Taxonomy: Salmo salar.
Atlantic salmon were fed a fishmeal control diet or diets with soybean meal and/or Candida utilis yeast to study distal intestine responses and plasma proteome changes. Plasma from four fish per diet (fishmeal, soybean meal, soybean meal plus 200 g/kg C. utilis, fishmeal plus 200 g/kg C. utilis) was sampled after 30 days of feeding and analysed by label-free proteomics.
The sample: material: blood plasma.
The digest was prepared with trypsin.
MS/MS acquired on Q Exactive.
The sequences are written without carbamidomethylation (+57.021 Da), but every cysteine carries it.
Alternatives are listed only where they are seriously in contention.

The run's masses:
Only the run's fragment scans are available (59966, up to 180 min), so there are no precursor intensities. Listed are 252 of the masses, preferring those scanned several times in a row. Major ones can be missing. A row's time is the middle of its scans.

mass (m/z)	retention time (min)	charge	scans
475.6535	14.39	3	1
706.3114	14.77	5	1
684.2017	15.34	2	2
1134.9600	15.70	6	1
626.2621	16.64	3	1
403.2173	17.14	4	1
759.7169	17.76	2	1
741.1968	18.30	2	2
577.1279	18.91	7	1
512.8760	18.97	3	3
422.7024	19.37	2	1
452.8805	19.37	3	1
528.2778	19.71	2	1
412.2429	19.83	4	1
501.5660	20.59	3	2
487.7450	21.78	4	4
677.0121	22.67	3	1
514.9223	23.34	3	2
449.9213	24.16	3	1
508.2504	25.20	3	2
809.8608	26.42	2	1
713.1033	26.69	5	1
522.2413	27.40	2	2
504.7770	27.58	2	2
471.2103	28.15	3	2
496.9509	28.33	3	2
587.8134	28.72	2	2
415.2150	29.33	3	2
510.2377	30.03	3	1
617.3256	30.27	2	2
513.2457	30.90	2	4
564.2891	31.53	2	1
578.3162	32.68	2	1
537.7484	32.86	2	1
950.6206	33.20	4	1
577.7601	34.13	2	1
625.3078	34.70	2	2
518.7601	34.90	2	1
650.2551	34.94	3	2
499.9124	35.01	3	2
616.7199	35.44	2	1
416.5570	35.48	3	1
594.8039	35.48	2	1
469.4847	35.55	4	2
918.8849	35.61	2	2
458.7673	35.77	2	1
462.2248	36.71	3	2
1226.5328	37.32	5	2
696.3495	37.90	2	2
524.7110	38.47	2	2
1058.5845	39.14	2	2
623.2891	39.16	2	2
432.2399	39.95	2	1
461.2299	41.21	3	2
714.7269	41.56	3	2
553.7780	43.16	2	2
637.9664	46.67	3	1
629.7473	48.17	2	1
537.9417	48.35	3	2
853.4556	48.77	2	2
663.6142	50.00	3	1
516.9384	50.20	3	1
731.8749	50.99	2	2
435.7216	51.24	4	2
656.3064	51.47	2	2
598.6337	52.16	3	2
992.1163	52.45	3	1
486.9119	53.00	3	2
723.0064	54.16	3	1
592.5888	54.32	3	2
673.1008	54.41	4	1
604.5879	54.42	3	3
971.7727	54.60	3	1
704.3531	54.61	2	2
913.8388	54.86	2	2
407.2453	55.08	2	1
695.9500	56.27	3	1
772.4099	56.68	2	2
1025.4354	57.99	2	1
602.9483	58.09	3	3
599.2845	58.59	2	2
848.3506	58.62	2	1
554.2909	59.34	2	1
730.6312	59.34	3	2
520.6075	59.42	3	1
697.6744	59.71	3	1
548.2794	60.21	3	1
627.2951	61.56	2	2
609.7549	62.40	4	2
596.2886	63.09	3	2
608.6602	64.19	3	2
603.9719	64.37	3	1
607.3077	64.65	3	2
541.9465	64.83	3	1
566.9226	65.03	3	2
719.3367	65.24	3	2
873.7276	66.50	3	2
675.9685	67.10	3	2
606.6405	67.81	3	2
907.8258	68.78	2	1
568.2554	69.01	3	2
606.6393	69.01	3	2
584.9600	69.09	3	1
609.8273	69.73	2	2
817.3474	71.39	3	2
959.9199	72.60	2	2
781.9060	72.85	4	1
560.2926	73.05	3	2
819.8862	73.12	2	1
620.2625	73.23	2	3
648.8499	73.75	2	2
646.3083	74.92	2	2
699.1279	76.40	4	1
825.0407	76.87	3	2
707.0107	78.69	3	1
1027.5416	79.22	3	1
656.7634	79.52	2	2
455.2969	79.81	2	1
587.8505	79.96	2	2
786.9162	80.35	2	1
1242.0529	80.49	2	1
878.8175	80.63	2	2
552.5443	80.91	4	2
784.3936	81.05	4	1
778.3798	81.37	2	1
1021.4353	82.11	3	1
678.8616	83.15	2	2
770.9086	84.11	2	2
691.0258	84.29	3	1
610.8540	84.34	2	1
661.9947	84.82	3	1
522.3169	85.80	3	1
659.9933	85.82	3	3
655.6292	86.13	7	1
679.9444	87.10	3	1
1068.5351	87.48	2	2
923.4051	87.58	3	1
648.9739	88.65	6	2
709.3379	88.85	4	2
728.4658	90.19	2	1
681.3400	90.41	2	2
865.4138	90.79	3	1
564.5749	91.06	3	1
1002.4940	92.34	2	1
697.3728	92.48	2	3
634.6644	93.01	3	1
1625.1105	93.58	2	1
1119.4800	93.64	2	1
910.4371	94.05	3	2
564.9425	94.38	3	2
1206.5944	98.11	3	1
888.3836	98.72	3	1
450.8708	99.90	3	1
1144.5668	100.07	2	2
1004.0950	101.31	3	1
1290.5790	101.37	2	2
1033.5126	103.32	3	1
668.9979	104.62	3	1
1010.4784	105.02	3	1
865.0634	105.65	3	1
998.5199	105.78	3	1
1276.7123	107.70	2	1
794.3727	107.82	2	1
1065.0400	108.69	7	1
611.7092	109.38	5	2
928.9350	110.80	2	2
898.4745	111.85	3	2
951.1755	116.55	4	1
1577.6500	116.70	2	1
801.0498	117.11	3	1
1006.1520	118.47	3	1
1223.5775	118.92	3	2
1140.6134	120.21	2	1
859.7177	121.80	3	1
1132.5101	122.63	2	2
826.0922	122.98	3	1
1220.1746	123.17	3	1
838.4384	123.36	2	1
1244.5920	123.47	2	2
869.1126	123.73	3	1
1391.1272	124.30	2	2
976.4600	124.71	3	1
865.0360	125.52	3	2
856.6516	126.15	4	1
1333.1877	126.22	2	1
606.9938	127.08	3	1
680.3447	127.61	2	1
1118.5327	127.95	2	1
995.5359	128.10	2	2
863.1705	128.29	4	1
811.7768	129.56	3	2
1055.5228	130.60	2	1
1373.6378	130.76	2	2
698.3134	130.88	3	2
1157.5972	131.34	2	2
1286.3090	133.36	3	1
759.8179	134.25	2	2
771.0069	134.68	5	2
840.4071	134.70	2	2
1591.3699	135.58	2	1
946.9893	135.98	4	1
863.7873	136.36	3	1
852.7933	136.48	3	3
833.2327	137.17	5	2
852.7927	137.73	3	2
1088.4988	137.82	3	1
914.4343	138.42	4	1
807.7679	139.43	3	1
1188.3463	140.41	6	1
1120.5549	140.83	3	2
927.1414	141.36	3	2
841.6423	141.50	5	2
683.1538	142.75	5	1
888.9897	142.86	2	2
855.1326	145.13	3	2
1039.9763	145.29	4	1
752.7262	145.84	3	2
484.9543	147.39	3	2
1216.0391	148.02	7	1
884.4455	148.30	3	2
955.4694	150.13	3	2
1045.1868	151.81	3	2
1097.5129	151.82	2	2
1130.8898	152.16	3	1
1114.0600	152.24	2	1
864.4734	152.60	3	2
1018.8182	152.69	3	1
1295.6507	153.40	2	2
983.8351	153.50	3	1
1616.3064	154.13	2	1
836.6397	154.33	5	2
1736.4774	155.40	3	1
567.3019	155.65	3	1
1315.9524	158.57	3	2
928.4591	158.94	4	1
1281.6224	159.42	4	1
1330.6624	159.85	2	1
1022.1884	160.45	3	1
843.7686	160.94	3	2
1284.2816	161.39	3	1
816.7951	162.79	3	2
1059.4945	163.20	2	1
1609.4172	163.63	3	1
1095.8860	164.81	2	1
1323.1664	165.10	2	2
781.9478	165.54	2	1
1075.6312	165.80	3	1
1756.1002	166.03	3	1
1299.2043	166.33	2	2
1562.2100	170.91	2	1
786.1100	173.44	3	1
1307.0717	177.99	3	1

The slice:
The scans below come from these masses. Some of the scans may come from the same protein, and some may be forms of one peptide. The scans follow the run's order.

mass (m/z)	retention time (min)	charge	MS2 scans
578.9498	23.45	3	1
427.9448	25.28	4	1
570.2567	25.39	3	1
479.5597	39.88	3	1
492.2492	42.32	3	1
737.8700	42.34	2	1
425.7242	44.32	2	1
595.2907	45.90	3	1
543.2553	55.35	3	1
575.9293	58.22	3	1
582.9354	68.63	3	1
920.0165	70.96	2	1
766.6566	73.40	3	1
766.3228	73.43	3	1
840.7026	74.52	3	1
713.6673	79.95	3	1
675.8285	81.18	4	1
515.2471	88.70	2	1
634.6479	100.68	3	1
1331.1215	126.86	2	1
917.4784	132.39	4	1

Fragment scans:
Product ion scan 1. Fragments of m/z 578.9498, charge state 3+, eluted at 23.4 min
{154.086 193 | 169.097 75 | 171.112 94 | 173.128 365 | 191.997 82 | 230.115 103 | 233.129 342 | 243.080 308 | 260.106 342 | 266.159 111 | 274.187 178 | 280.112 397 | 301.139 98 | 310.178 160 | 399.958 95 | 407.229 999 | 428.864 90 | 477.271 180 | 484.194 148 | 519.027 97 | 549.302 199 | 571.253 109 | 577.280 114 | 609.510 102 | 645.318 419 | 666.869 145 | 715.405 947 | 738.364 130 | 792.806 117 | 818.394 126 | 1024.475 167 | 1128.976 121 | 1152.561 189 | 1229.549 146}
Fragment matches: {"310.178": "y2+", "407.229": "y3+", "549.302": "y5+", "1024.475": "y9+", "1152.561": "y10+", "645.318": "y11++", "738.364": "y13++", "818.394": "y14++", "260.106": "b2+", "484.194": "internal CSVH"}
Leading candidate: VCSVHKDTQMAAPYK
Reliability: 0.99
Runners-up: none close

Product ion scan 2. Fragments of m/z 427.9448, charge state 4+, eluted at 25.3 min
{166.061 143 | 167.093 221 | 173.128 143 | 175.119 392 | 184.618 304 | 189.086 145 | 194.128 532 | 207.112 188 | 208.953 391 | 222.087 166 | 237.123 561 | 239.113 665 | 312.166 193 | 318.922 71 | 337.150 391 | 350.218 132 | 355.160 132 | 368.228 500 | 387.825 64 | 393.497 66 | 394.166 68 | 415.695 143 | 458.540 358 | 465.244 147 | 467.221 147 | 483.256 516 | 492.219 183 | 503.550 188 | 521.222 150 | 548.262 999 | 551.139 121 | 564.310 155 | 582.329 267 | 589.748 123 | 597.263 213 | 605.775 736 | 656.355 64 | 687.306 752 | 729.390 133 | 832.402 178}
Fragment matches: {"175.119": "y1+", "467.221": "y3+", "312.166": "y4++", "548.262": "y8++", "605.775": "y9++", "687.306": "y10++", "458.540": "y10+++", "492.219": "y11+++", "597.263": "y9-NH3++", "207.112": "a2+"}
Leading candidate: FSTYDKDNDRYER
Reliability: 0.99
Runners-up: none close

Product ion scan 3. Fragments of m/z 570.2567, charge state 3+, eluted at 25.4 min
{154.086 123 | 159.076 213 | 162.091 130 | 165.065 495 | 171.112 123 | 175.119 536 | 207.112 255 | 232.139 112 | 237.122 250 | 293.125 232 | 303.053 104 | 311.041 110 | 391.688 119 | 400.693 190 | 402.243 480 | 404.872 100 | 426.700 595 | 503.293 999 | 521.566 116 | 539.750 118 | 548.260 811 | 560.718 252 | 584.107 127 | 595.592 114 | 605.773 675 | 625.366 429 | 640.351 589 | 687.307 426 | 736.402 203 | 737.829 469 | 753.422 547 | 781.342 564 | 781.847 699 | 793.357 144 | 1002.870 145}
The same neutral mass as scan 2, at another charge and at about the same time. The peaks in common include scan 2's y1+, y8++, y9++ and y10++.
Fragment matches: {"175.119": "y1+", "426.700": "y6++", "548.260": "y8++", "605.773": "y9++", "687.307": "y10++", "737.829": "y11++", "781.342": "y12++", "539.750": "y8-NH3++", "207.112": "a2+", "781.847": "y12++ iso1"}
Leading candidate: FSTYDKDNDRYER
Reliability: 0.99
Runners-up: none close

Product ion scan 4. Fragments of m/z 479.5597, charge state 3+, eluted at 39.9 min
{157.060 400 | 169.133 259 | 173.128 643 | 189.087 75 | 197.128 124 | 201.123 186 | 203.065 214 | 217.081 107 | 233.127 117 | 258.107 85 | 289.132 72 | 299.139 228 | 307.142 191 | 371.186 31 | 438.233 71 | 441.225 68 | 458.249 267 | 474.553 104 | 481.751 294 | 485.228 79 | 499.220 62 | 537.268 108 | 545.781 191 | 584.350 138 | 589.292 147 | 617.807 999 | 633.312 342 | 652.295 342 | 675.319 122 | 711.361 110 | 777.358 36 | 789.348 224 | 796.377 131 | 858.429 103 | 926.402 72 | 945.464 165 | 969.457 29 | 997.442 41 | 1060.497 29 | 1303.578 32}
Fragment matches: {"458.249": "y3+", "438.233": "y6++", "481.751": "y7++", "545.781": "y8++", "589.292": "y9++", "617.807": "y10++", "675.319": "y11++", "203.065": "b2+", "441.225": "y3-NH3+", "711.361": "y5-NH3+", "858.429": "y6-NH3+", "945.464": "y7-NH3+", "537.268": "y8-NH3++"}
Leading candidate: SDGSQSFNRPWR
Reliability: 0.99
Runners-up: none close

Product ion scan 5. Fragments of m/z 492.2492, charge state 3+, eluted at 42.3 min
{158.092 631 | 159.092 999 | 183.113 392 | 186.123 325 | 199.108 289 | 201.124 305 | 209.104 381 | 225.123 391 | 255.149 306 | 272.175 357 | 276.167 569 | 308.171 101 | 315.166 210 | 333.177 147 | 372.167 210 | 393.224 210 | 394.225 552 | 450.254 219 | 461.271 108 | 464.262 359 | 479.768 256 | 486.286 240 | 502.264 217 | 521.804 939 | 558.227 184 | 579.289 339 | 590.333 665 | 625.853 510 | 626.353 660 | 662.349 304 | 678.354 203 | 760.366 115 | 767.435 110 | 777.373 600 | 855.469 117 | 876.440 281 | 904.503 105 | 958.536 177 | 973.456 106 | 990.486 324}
Fragment matches: {"333.177": "y3+", "461.271": "y4+", "662.349": "y6+", "777.373": "y7+", "876.440": "y8+", "990.486": "y9+", "372.167": "b3+", "186.123": "y2-H2O+", "315.166": "y3-H2O+", "973.456": "y9-NH3+", "158.092": "a2+", "159.092": "imm W"}
Leading candidate: NAWLNVDNSKEGK
Reliability: 0.99
Runners-up: none close

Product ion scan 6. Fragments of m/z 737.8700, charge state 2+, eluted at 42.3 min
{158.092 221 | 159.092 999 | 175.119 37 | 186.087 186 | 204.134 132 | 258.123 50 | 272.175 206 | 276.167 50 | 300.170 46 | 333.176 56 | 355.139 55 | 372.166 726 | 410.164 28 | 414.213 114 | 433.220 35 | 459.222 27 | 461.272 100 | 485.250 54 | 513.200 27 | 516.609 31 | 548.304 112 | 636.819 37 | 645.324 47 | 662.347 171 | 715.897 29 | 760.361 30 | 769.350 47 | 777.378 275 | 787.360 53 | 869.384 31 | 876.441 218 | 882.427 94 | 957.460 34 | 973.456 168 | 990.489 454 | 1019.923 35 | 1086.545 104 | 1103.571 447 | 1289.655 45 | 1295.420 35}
Same neutral mass as scan 5, in a different charge state and at about the same time. The peaks in common include scan 5's b3+, y3+, y4+, y6+, y7+, y8+ and y9+.
Fragment matches: {"204.134": "y2+", "333.176": "y3+", "461.272": "y4+", "548.304": "y5+", "662.347": "y6+", "777.378": "y7+", "876.441": "y8+", "990.489": "y9+", "1103.571": "y10+", "1289.655": "y11+", "645.324": "y11++", "186.087": "b2+", "372.166": "b3+", "485.250": "b4+", "973.456": "y9-NH3+", "1086.545": "y10-NH3+", "636.819": "y11-NH3++", "355.139": "b3-NH3+", "158.092": "a2+", "258.123": "internal AW", "272.175": "internal WL-CO", "300.170": "internal WL", "414.213": "internal WLN", "459.222": "internal NSKE", "159.092": "imm W"}
Leading candidate: NAWLNVDNSKEGK
Reliability: 0.99
Runners-up: none close

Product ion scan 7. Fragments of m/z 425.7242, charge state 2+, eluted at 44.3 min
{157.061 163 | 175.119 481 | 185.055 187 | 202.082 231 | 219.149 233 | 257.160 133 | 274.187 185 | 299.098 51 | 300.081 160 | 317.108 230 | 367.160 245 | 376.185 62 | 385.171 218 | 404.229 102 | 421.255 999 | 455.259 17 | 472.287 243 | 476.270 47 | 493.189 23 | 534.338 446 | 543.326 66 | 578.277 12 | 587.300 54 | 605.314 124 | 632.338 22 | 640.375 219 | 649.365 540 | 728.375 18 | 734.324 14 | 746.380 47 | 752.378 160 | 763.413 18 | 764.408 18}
Fragment matches: {"175.119": "y1+", "274.187": "y2+", "421.255": "y3+", "534.338": "y4+", "649.365": "y5+", "763.413": "y6+", "202.082": "b2+", "317.108": "b3+", "257.160": "y2-NH3+", "404.229": "y3-NH3+", "632.338": "y5-NH3+", "746.380": "y6-NH3+", "185.055": "b2-NH3+", "299.098": "b3-H2O+", "300.081": "b3-NH3+", "376.185": "internal DIF"}
Leading candidate: SNDIFVR
Reliability: 0.99
Runners-up: none close

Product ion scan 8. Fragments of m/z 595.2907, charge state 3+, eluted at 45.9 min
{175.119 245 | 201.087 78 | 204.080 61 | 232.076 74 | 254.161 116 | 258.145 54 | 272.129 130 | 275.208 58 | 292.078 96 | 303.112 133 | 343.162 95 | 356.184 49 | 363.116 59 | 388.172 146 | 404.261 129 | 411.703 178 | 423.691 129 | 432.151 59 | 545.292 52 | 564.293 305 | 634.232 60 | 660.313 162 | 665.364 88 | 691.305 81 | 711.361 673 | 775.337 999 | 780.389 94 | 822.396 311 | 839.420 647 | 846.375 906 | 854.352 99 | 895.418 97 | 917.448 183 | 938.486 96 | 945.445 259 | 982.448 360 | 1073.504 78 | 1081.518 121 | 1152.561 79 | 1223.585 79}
Fragment matches: {"175.119": "y1+", "404.261": "y3+", "564.293": "y4+", "711.361": "y5+", "356.184": "y5++", "839.420": "y6+", "938.486": "y7+", "254.161": "b2+", "660.313": "b6+", "775.337": "b7+", "388.172": "b7++", "846.375": "b8+", "423.691": "b8++", "945.445": "b9+", "1073.504": "b10+", "822.396": "y6-NH3+", "411.703": "y6-NH3++", "917.448": "a9+"}
Leading candidate: RPGSFDDAVQFCTKR
Reliability: 0.99
Runners-up: none close

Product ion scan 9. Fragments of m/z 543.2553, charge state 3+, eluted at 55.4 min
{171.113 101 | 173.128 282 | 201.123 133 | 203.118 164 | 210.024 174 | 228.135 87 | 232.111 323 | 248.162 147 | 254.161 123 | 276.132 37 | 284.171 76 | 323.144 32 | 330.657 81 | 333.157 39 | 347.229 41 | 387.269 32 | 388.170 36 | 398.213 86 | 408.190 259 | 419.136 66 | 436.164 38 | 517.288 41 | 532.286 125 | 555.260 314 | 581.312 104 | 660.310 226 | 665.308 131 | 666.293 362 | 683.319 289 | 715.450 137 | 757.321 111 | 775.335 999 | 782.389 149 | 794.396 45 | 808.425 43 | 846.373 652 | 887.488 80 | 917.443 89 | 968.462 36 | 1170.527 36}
Against scan 8, the neutral mass is about 156.11 Da lighter. The peaks in common include scan 8's b2+, b6+, b7+, b7++ and b8+. Moved by the same mass: scan 8's y3+ to 248.162 (y2+ here), y4+ to 408.190 (y3+ here), y5+ to 555.260 (y4+ here), y6+ to 683.319 (y5+ here), y7+ to 782.389 (y6+ here).
Fragment matches: {"248.162": "y2+", "408.190": "y3+", "555.260": "y4+", "683.319": "y5+", "782.389": "y6+", "968.462": "y8+", "254.161": "b2+", "398.213": "b4+", "660.310": "b6+", "330.657": "b6++", "775.335": "b7+", "388.170": "b7++", "846.373": "b8+", "665.308": "y5-H2O+", "666.293": "y5-NH3+", "333.157": "y5-H2O++", "757.321": "b7-H2O+", "171.113": "internal AV", "228.135": "internal VQ", "276.132": "internal QF", "436.164": "internal QFC"}
Leading candidate: RPGSFDDAVQFCTK
Reliability: 0.99
Runners-up: none close

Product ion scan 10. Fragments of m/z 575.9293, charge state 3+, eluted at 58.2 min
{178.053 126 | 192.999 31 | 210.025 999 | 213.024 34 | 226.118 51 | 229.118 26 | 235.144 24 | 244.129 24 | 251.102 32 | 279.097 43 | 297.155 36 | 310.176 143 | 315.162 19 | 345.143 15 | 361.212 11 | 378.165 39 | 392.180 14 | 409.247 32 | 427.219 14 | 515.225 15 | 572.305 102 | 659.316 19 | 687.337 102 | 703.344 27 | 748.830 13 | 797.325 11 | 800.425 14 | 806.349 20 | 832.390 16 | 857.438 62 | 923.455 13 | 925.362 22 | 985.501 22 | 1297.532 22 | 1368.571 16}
Fragment matches: nothing assigned
Leading candidate: no reliable match

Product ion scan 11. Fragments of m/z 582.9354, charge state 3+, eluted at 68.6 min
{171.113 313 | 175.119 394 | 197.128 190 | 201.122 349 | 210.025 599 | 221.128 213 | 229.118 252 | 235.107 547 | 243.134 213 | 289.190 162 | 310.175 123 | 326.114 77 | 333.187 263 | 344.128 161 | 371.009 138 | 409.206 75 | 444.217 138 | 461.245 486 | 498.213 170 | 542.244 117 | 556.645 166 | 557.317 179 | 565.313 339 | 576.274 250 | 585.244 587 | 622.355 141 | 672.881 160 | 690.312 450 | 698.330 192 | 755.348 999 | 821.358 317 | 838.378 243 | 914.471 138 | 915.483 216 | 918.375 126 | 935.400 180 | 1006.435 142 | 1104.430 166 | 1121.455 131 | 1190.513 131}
Fragment matches: {"175.119": "y1+", "333.187": "y3+", "461.245": "y4+", "576.274": "y5+", "690.312": "y6+", "821.358": "y7+", "935.400": "y8+", "1006.435": "y9+", "1121.455": "y10+", "171.113": "b2+", "444.217": "y4-NH3+", "918.375": "y8-NH3+", "1104.430": "y10-NH3+", "344.128": "internal PMD"}
Leading candidate: GLIGGPMDANMNDQGTR
Reliability: 0.99
Runners-up: none close

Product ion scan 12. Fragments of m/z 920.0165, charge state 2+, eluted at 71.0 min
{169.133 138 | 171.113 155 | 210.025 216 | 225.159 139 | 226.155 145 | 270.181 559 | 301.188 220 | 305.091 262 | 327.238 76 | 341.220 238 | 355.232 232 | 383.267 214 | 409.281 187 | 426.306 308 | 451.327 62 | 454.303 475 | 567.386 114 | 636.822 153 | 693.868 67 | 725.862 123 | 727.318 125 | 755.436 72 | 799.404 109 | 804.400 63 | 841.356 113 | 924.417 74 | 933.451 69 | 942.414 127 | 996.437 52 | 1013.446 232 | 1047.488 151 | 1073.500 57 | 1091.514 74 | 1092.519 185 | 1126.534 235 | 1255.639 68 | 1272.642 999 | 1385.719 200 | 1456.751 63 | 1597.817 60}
Fragment matches: {"804.400": "y7+", "933.451": "y8+", "1047.488": "y9+", "1272.642": "y11+", "636.822": "y11++", "1385.719": "y12+", "1456.751": "y13+", "171.113": "b2+", "270.181": "b3+", "383.267": "b4+", "454.303": "b5+", "567.386": "b6+", "426.306": "a5+", "226.155": "internal PK"}
Leading candidate: GLVLALPKNEEENTALK
Reliability: 0.99
Runners-up: none close

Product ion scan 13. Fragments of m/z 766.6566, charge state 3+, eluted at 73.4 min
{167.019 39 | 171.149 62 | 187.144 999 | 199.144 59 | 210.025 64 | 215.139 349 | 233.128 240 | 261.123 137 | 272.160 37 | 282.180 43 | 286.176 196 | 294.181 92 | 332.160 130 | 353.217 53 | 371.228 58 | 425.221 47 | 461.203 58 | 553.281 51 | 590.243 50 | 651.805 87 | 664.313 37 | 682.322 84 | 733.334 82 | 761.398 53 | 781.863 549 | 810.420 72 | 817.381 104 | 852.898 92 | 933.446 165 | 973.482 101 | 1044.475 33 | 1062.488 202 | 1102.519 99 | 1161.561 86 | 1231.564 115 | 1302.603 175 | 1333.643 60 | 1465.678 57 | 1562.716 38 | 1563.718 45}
Fragment matches: nothing assigned
Leading candidate: unknown

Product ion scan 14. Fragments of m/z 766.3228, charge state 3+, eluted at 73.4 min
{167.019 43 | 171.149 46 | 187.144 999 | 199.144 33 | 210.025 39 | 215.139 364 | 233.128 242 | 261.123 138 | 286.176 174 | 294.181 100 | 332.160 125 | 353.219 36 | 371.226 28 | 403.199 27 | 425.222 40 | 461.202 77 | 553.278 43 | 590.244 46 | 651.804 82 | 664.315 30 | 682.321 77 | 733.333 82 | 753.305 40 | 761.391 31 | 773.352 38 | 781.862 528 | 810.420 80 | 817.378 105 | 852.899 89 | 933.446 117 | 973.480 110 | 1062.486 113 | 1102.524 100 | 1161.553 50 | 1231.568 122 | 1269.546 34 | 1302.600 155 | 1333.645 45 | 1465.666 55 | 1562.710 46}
Fragment matches: nothing assigned
Leading candidate: none found

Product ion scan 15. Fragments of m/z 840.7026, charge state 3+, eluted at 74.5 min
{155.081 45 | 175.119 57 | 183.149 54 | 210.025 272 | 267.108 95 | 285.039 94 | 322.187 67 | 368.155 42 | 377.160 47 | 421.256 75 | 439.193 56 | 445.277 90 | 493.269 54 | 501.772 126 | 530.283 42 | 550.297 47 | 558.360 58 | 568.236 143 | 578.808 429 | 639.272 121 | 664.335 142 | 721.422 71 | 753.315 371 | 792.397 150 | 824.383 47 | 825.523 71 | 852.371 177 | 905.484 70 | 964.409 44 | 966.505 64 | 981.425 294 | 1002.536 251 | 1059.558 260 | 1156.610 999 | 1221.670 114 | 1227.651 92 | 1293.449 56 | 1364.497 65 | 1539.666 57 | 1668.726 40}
Fragment matches: {"175.119": "y1+", "1227.651": "y9-H2O+"}
Leading candidate: CM(+15.99)DSQFQCSNRRCIPTTWR with an M+1 precursor
Reliability: 0.15
Runners-up: EGM(+15.99)LNSSVKTGNESGSN(+0.98)MSDSGSVK with an M+1 precursor (prob. 0.10); EGM(+15.99)LNSSVKTGN(+0.98)ESGSNMSDSGSVK with an M+1 precursor (prob. 0.10); EGM(+15.99)LN(+0.98)SSVKTGNESGSNMSDSGSVK with an M+1 precursor (prob. 0.05)

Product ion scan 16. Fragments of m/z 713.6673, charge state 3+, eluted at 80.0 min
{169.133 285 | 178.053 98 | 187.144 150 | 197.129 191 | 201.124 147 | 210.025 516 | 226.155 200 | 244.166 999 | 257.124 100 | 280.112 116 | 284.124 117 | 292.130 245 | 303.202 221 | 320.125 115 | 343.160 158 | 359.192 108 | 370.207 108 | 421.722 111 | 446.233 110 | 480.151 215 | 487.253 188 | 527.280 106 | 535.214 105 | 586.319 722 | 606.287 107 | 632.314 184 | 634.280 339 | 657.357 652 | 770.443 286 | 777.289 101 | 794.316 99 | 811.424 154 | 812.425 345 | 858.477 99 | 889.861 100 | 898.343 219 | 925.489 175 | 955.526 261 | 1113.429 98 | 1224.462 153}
Fragment matches: {"244.166": "y2+", "359.192": "y3+", "487.253": "y4+", "586.319": "y5+", "657.357": "y6+", "770.443": "y7+", "955.526": "y10+", "292.130": "b2+", "535.214": "b4+", "634.280": "b5+", "794.316": "b6+", "1113.429": "b9+", "226.155": "y2-H2O+", "777.289": "b6-NH3+", "1224.462": "b11-NH3+", "606.287": "a5+", "257.124": "internal AGGA", "320.125": "internal FGD", "343.160": "internal ENV", "480.151": "internal CFGD"}
Leading candidate: YQENVCFGDAGGALAVQDPK
Reliability: 0.99
Runners-up: none close

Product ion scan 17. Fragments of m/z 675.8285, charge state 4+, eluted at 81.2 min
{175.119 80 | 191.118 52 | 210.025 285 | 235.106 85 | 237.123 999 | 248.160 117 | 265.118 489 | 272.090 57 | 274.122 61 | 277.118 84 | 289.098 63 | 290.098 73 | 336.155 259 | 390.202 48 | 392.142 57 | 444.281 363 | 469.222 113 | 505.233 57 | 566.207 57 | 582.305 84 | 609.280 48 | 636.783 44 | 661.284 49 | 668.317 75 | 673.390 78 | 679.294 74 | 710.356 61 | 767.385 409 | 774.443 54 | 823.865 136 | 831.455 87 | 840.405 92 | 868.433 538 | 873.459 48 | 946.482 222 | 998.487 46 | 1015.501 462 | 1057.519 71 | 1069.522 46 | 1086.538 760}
Fragment matches: {"175.119": "y1+", "668.317": "y5+", "840.405": "y7+", "636.783": "b12++", "823.865": "b16++"}
Leading candidate: TTDGRVTMEHSGMSVGLVTACLYGR with an M+2 precursor
Reliability: 0.60
Runners-up: none close

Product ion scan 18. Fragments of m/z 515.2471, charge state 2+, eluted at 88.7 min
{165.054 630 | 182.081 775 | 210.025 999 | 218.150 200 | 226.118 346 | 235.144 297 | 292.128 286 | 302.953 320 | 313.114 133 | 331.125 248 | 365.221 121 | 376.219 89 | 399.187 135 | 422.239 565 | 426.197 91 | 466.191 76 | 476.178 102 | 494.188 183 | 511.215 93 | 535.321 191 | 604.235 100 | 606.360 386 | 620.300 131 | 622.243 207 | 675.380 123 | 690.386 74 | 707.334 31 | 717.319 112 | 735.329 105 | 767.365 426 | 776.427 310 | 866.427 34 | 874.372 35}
Fragment matches: {"218.150": "y2+", "365.221": "y3+", "767.365": "y7+", "866.427": "y8+", "235.144": "a2+"}
Leading candidate: YVGETDFAK
Reliability: 0.75
Runners-up: none close

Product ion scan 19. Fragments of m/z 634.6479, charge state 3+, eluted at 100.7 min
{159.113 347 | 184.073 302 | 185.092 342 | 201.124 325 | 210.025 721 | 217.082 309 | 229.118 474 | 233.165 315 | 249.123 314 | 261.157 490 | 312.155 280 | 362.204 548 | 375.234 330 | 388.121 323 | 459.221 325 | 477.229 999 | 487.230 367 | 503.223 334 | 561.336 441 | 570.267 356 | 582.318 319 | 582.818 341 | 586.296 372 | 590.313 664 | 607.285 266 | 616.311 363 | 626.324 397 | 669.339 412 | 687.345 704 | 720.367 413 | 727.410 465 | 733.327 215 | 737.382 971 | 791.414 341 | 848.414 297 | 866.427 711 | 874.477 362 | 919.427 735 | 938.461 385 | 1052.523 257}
Fragment matches: {"261.157": "y2+", "362.204": "y3+", "477.229": "y4+", "590.313": "y5+", "737.382": "y6+", "866.427": "y7+", "1052.523": "y9+", "586.296": "b6+", "687.345": "b7+", "459.221": "y4-H2O+", "848.414": "y7-H2O+", "669.339": "b7-H2O+", "919.427": "b9-H2O+", "201.124": "internal VE-CO", "217.082": "internal DT", "229.118": "internal VE", "487.230": "internal PGFGQ"}
Leading candidate: VPGFGQTYSVEFLDTNK
Reliability: 0.99
Runners-up: none close

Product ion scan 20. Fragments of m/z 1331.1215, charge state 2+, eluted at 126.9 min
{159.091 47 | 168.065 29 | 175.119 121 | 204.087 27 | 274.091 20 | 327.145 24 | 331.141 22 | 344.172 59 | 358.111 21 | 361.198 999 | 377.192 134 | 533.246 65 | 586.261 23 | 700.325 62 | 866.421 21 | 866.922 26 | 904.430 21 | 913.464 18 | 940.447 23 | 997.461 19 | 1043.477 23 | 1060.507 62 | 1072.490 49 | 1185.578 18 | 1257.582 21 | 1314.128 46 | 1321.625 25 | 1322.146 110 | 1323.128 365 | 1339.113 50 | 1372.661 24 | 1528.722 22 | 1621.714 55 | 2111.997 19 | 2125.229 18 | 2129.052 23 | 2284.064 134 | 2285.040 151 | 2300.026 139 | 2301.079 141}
Fragment matches: nothing assigned
Leading candidate: unknown

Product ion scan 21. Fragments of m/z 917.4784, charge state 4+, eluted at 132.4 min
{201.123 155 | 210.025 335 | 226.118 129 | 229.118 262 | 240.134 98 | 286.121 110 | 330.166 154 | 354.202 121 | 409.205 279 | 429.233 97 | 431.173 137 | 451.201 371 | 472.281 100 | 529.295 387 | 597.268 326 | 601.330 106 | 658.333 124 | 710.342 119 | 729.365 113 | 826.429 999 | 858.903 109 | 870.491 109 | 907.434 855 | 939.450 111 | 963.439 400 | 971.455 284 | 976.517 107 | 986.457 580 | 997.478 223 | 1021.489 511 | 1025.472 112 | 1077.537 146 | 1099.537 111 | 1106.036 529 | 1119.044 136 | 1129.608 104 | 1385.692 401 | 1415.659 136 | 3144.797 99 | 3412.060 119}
Fragment matches: nothing assigned
Leading candidate: not identified

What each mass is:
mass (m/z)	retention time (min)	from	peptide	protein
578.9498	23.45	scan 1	VCSVHKDTQMAAPYK	CYT
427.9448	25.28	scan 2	FSTYDKDNDRYER	fgl1
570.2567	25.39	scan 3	FSTYDKDNDRYER	fgl1
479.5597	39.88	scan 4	SDGSQSFNRPWR	fgl1
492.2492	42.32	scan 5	NAWLNVDNSKEGK	MBL2
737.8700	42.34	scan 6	NAWLNVDNSKEGK	MBL2
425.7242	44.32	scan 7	SNDIFVR	CYT
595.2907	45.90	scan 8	RPGSFDDAVQFCTKR	MBL2
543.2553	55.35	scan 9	RPGSFDDAVQFCTK	MBL2
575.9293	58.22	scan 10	unassigned	-
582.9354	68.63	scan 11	GLIGGPMDANMNDQGTR	CYT
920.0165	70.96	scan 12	GLVLALPKNEEENTALK	MBL2
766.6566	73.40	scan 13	unassigned	-
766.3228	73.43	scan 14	unassigned	-
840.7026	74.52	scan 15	CM(+15.99)DSQFQCSNRRCIPTTWR with an M+1 precursor (only a guess)	-
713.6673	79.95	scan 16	YQENVCFGDAGGALAVQDPK	Haptoglobin-like (A0A1S3R0A6)
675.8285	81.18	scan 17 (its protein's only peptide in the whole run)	TTDGRVTMEHSGMSVGLVTACLYGR with an M+2 precursor (uncertain)	Biotinidase-like (A0ABM3E298), if the peptide is right (rests on one peptide)
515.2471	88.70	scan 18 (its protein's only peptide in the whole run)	YVGETDFAK (uncertain)	clip2, if the peptide is right (rests on one peptide)
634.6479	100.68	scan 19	VPGFGQTYSVEFLDTNK	lcat
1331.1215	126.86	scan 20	unassigned	-
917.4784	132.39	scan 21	unassigned	-

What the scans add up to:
- Scans 1, 7 and 11: 3 peptides of Cystatin (CYT, B5XEA7). These scans cover residues 22-38, 52-58 and 95-109 of its 132 residues.
- Scans 2, 3 and 4: 2 peptides of Fibrinogen-like protein 1 (fgl1, A0A1S3SVF8). These scans cover residues 124-135 and 231-243 of its 309 residues.
- Scans 5, 6, 8, 9 and 12: 4 peptides of Mannose-binding protein C (MBL2, B5XEZ1). These scans cover residues 134-165 and 174-186 of its 240 residues.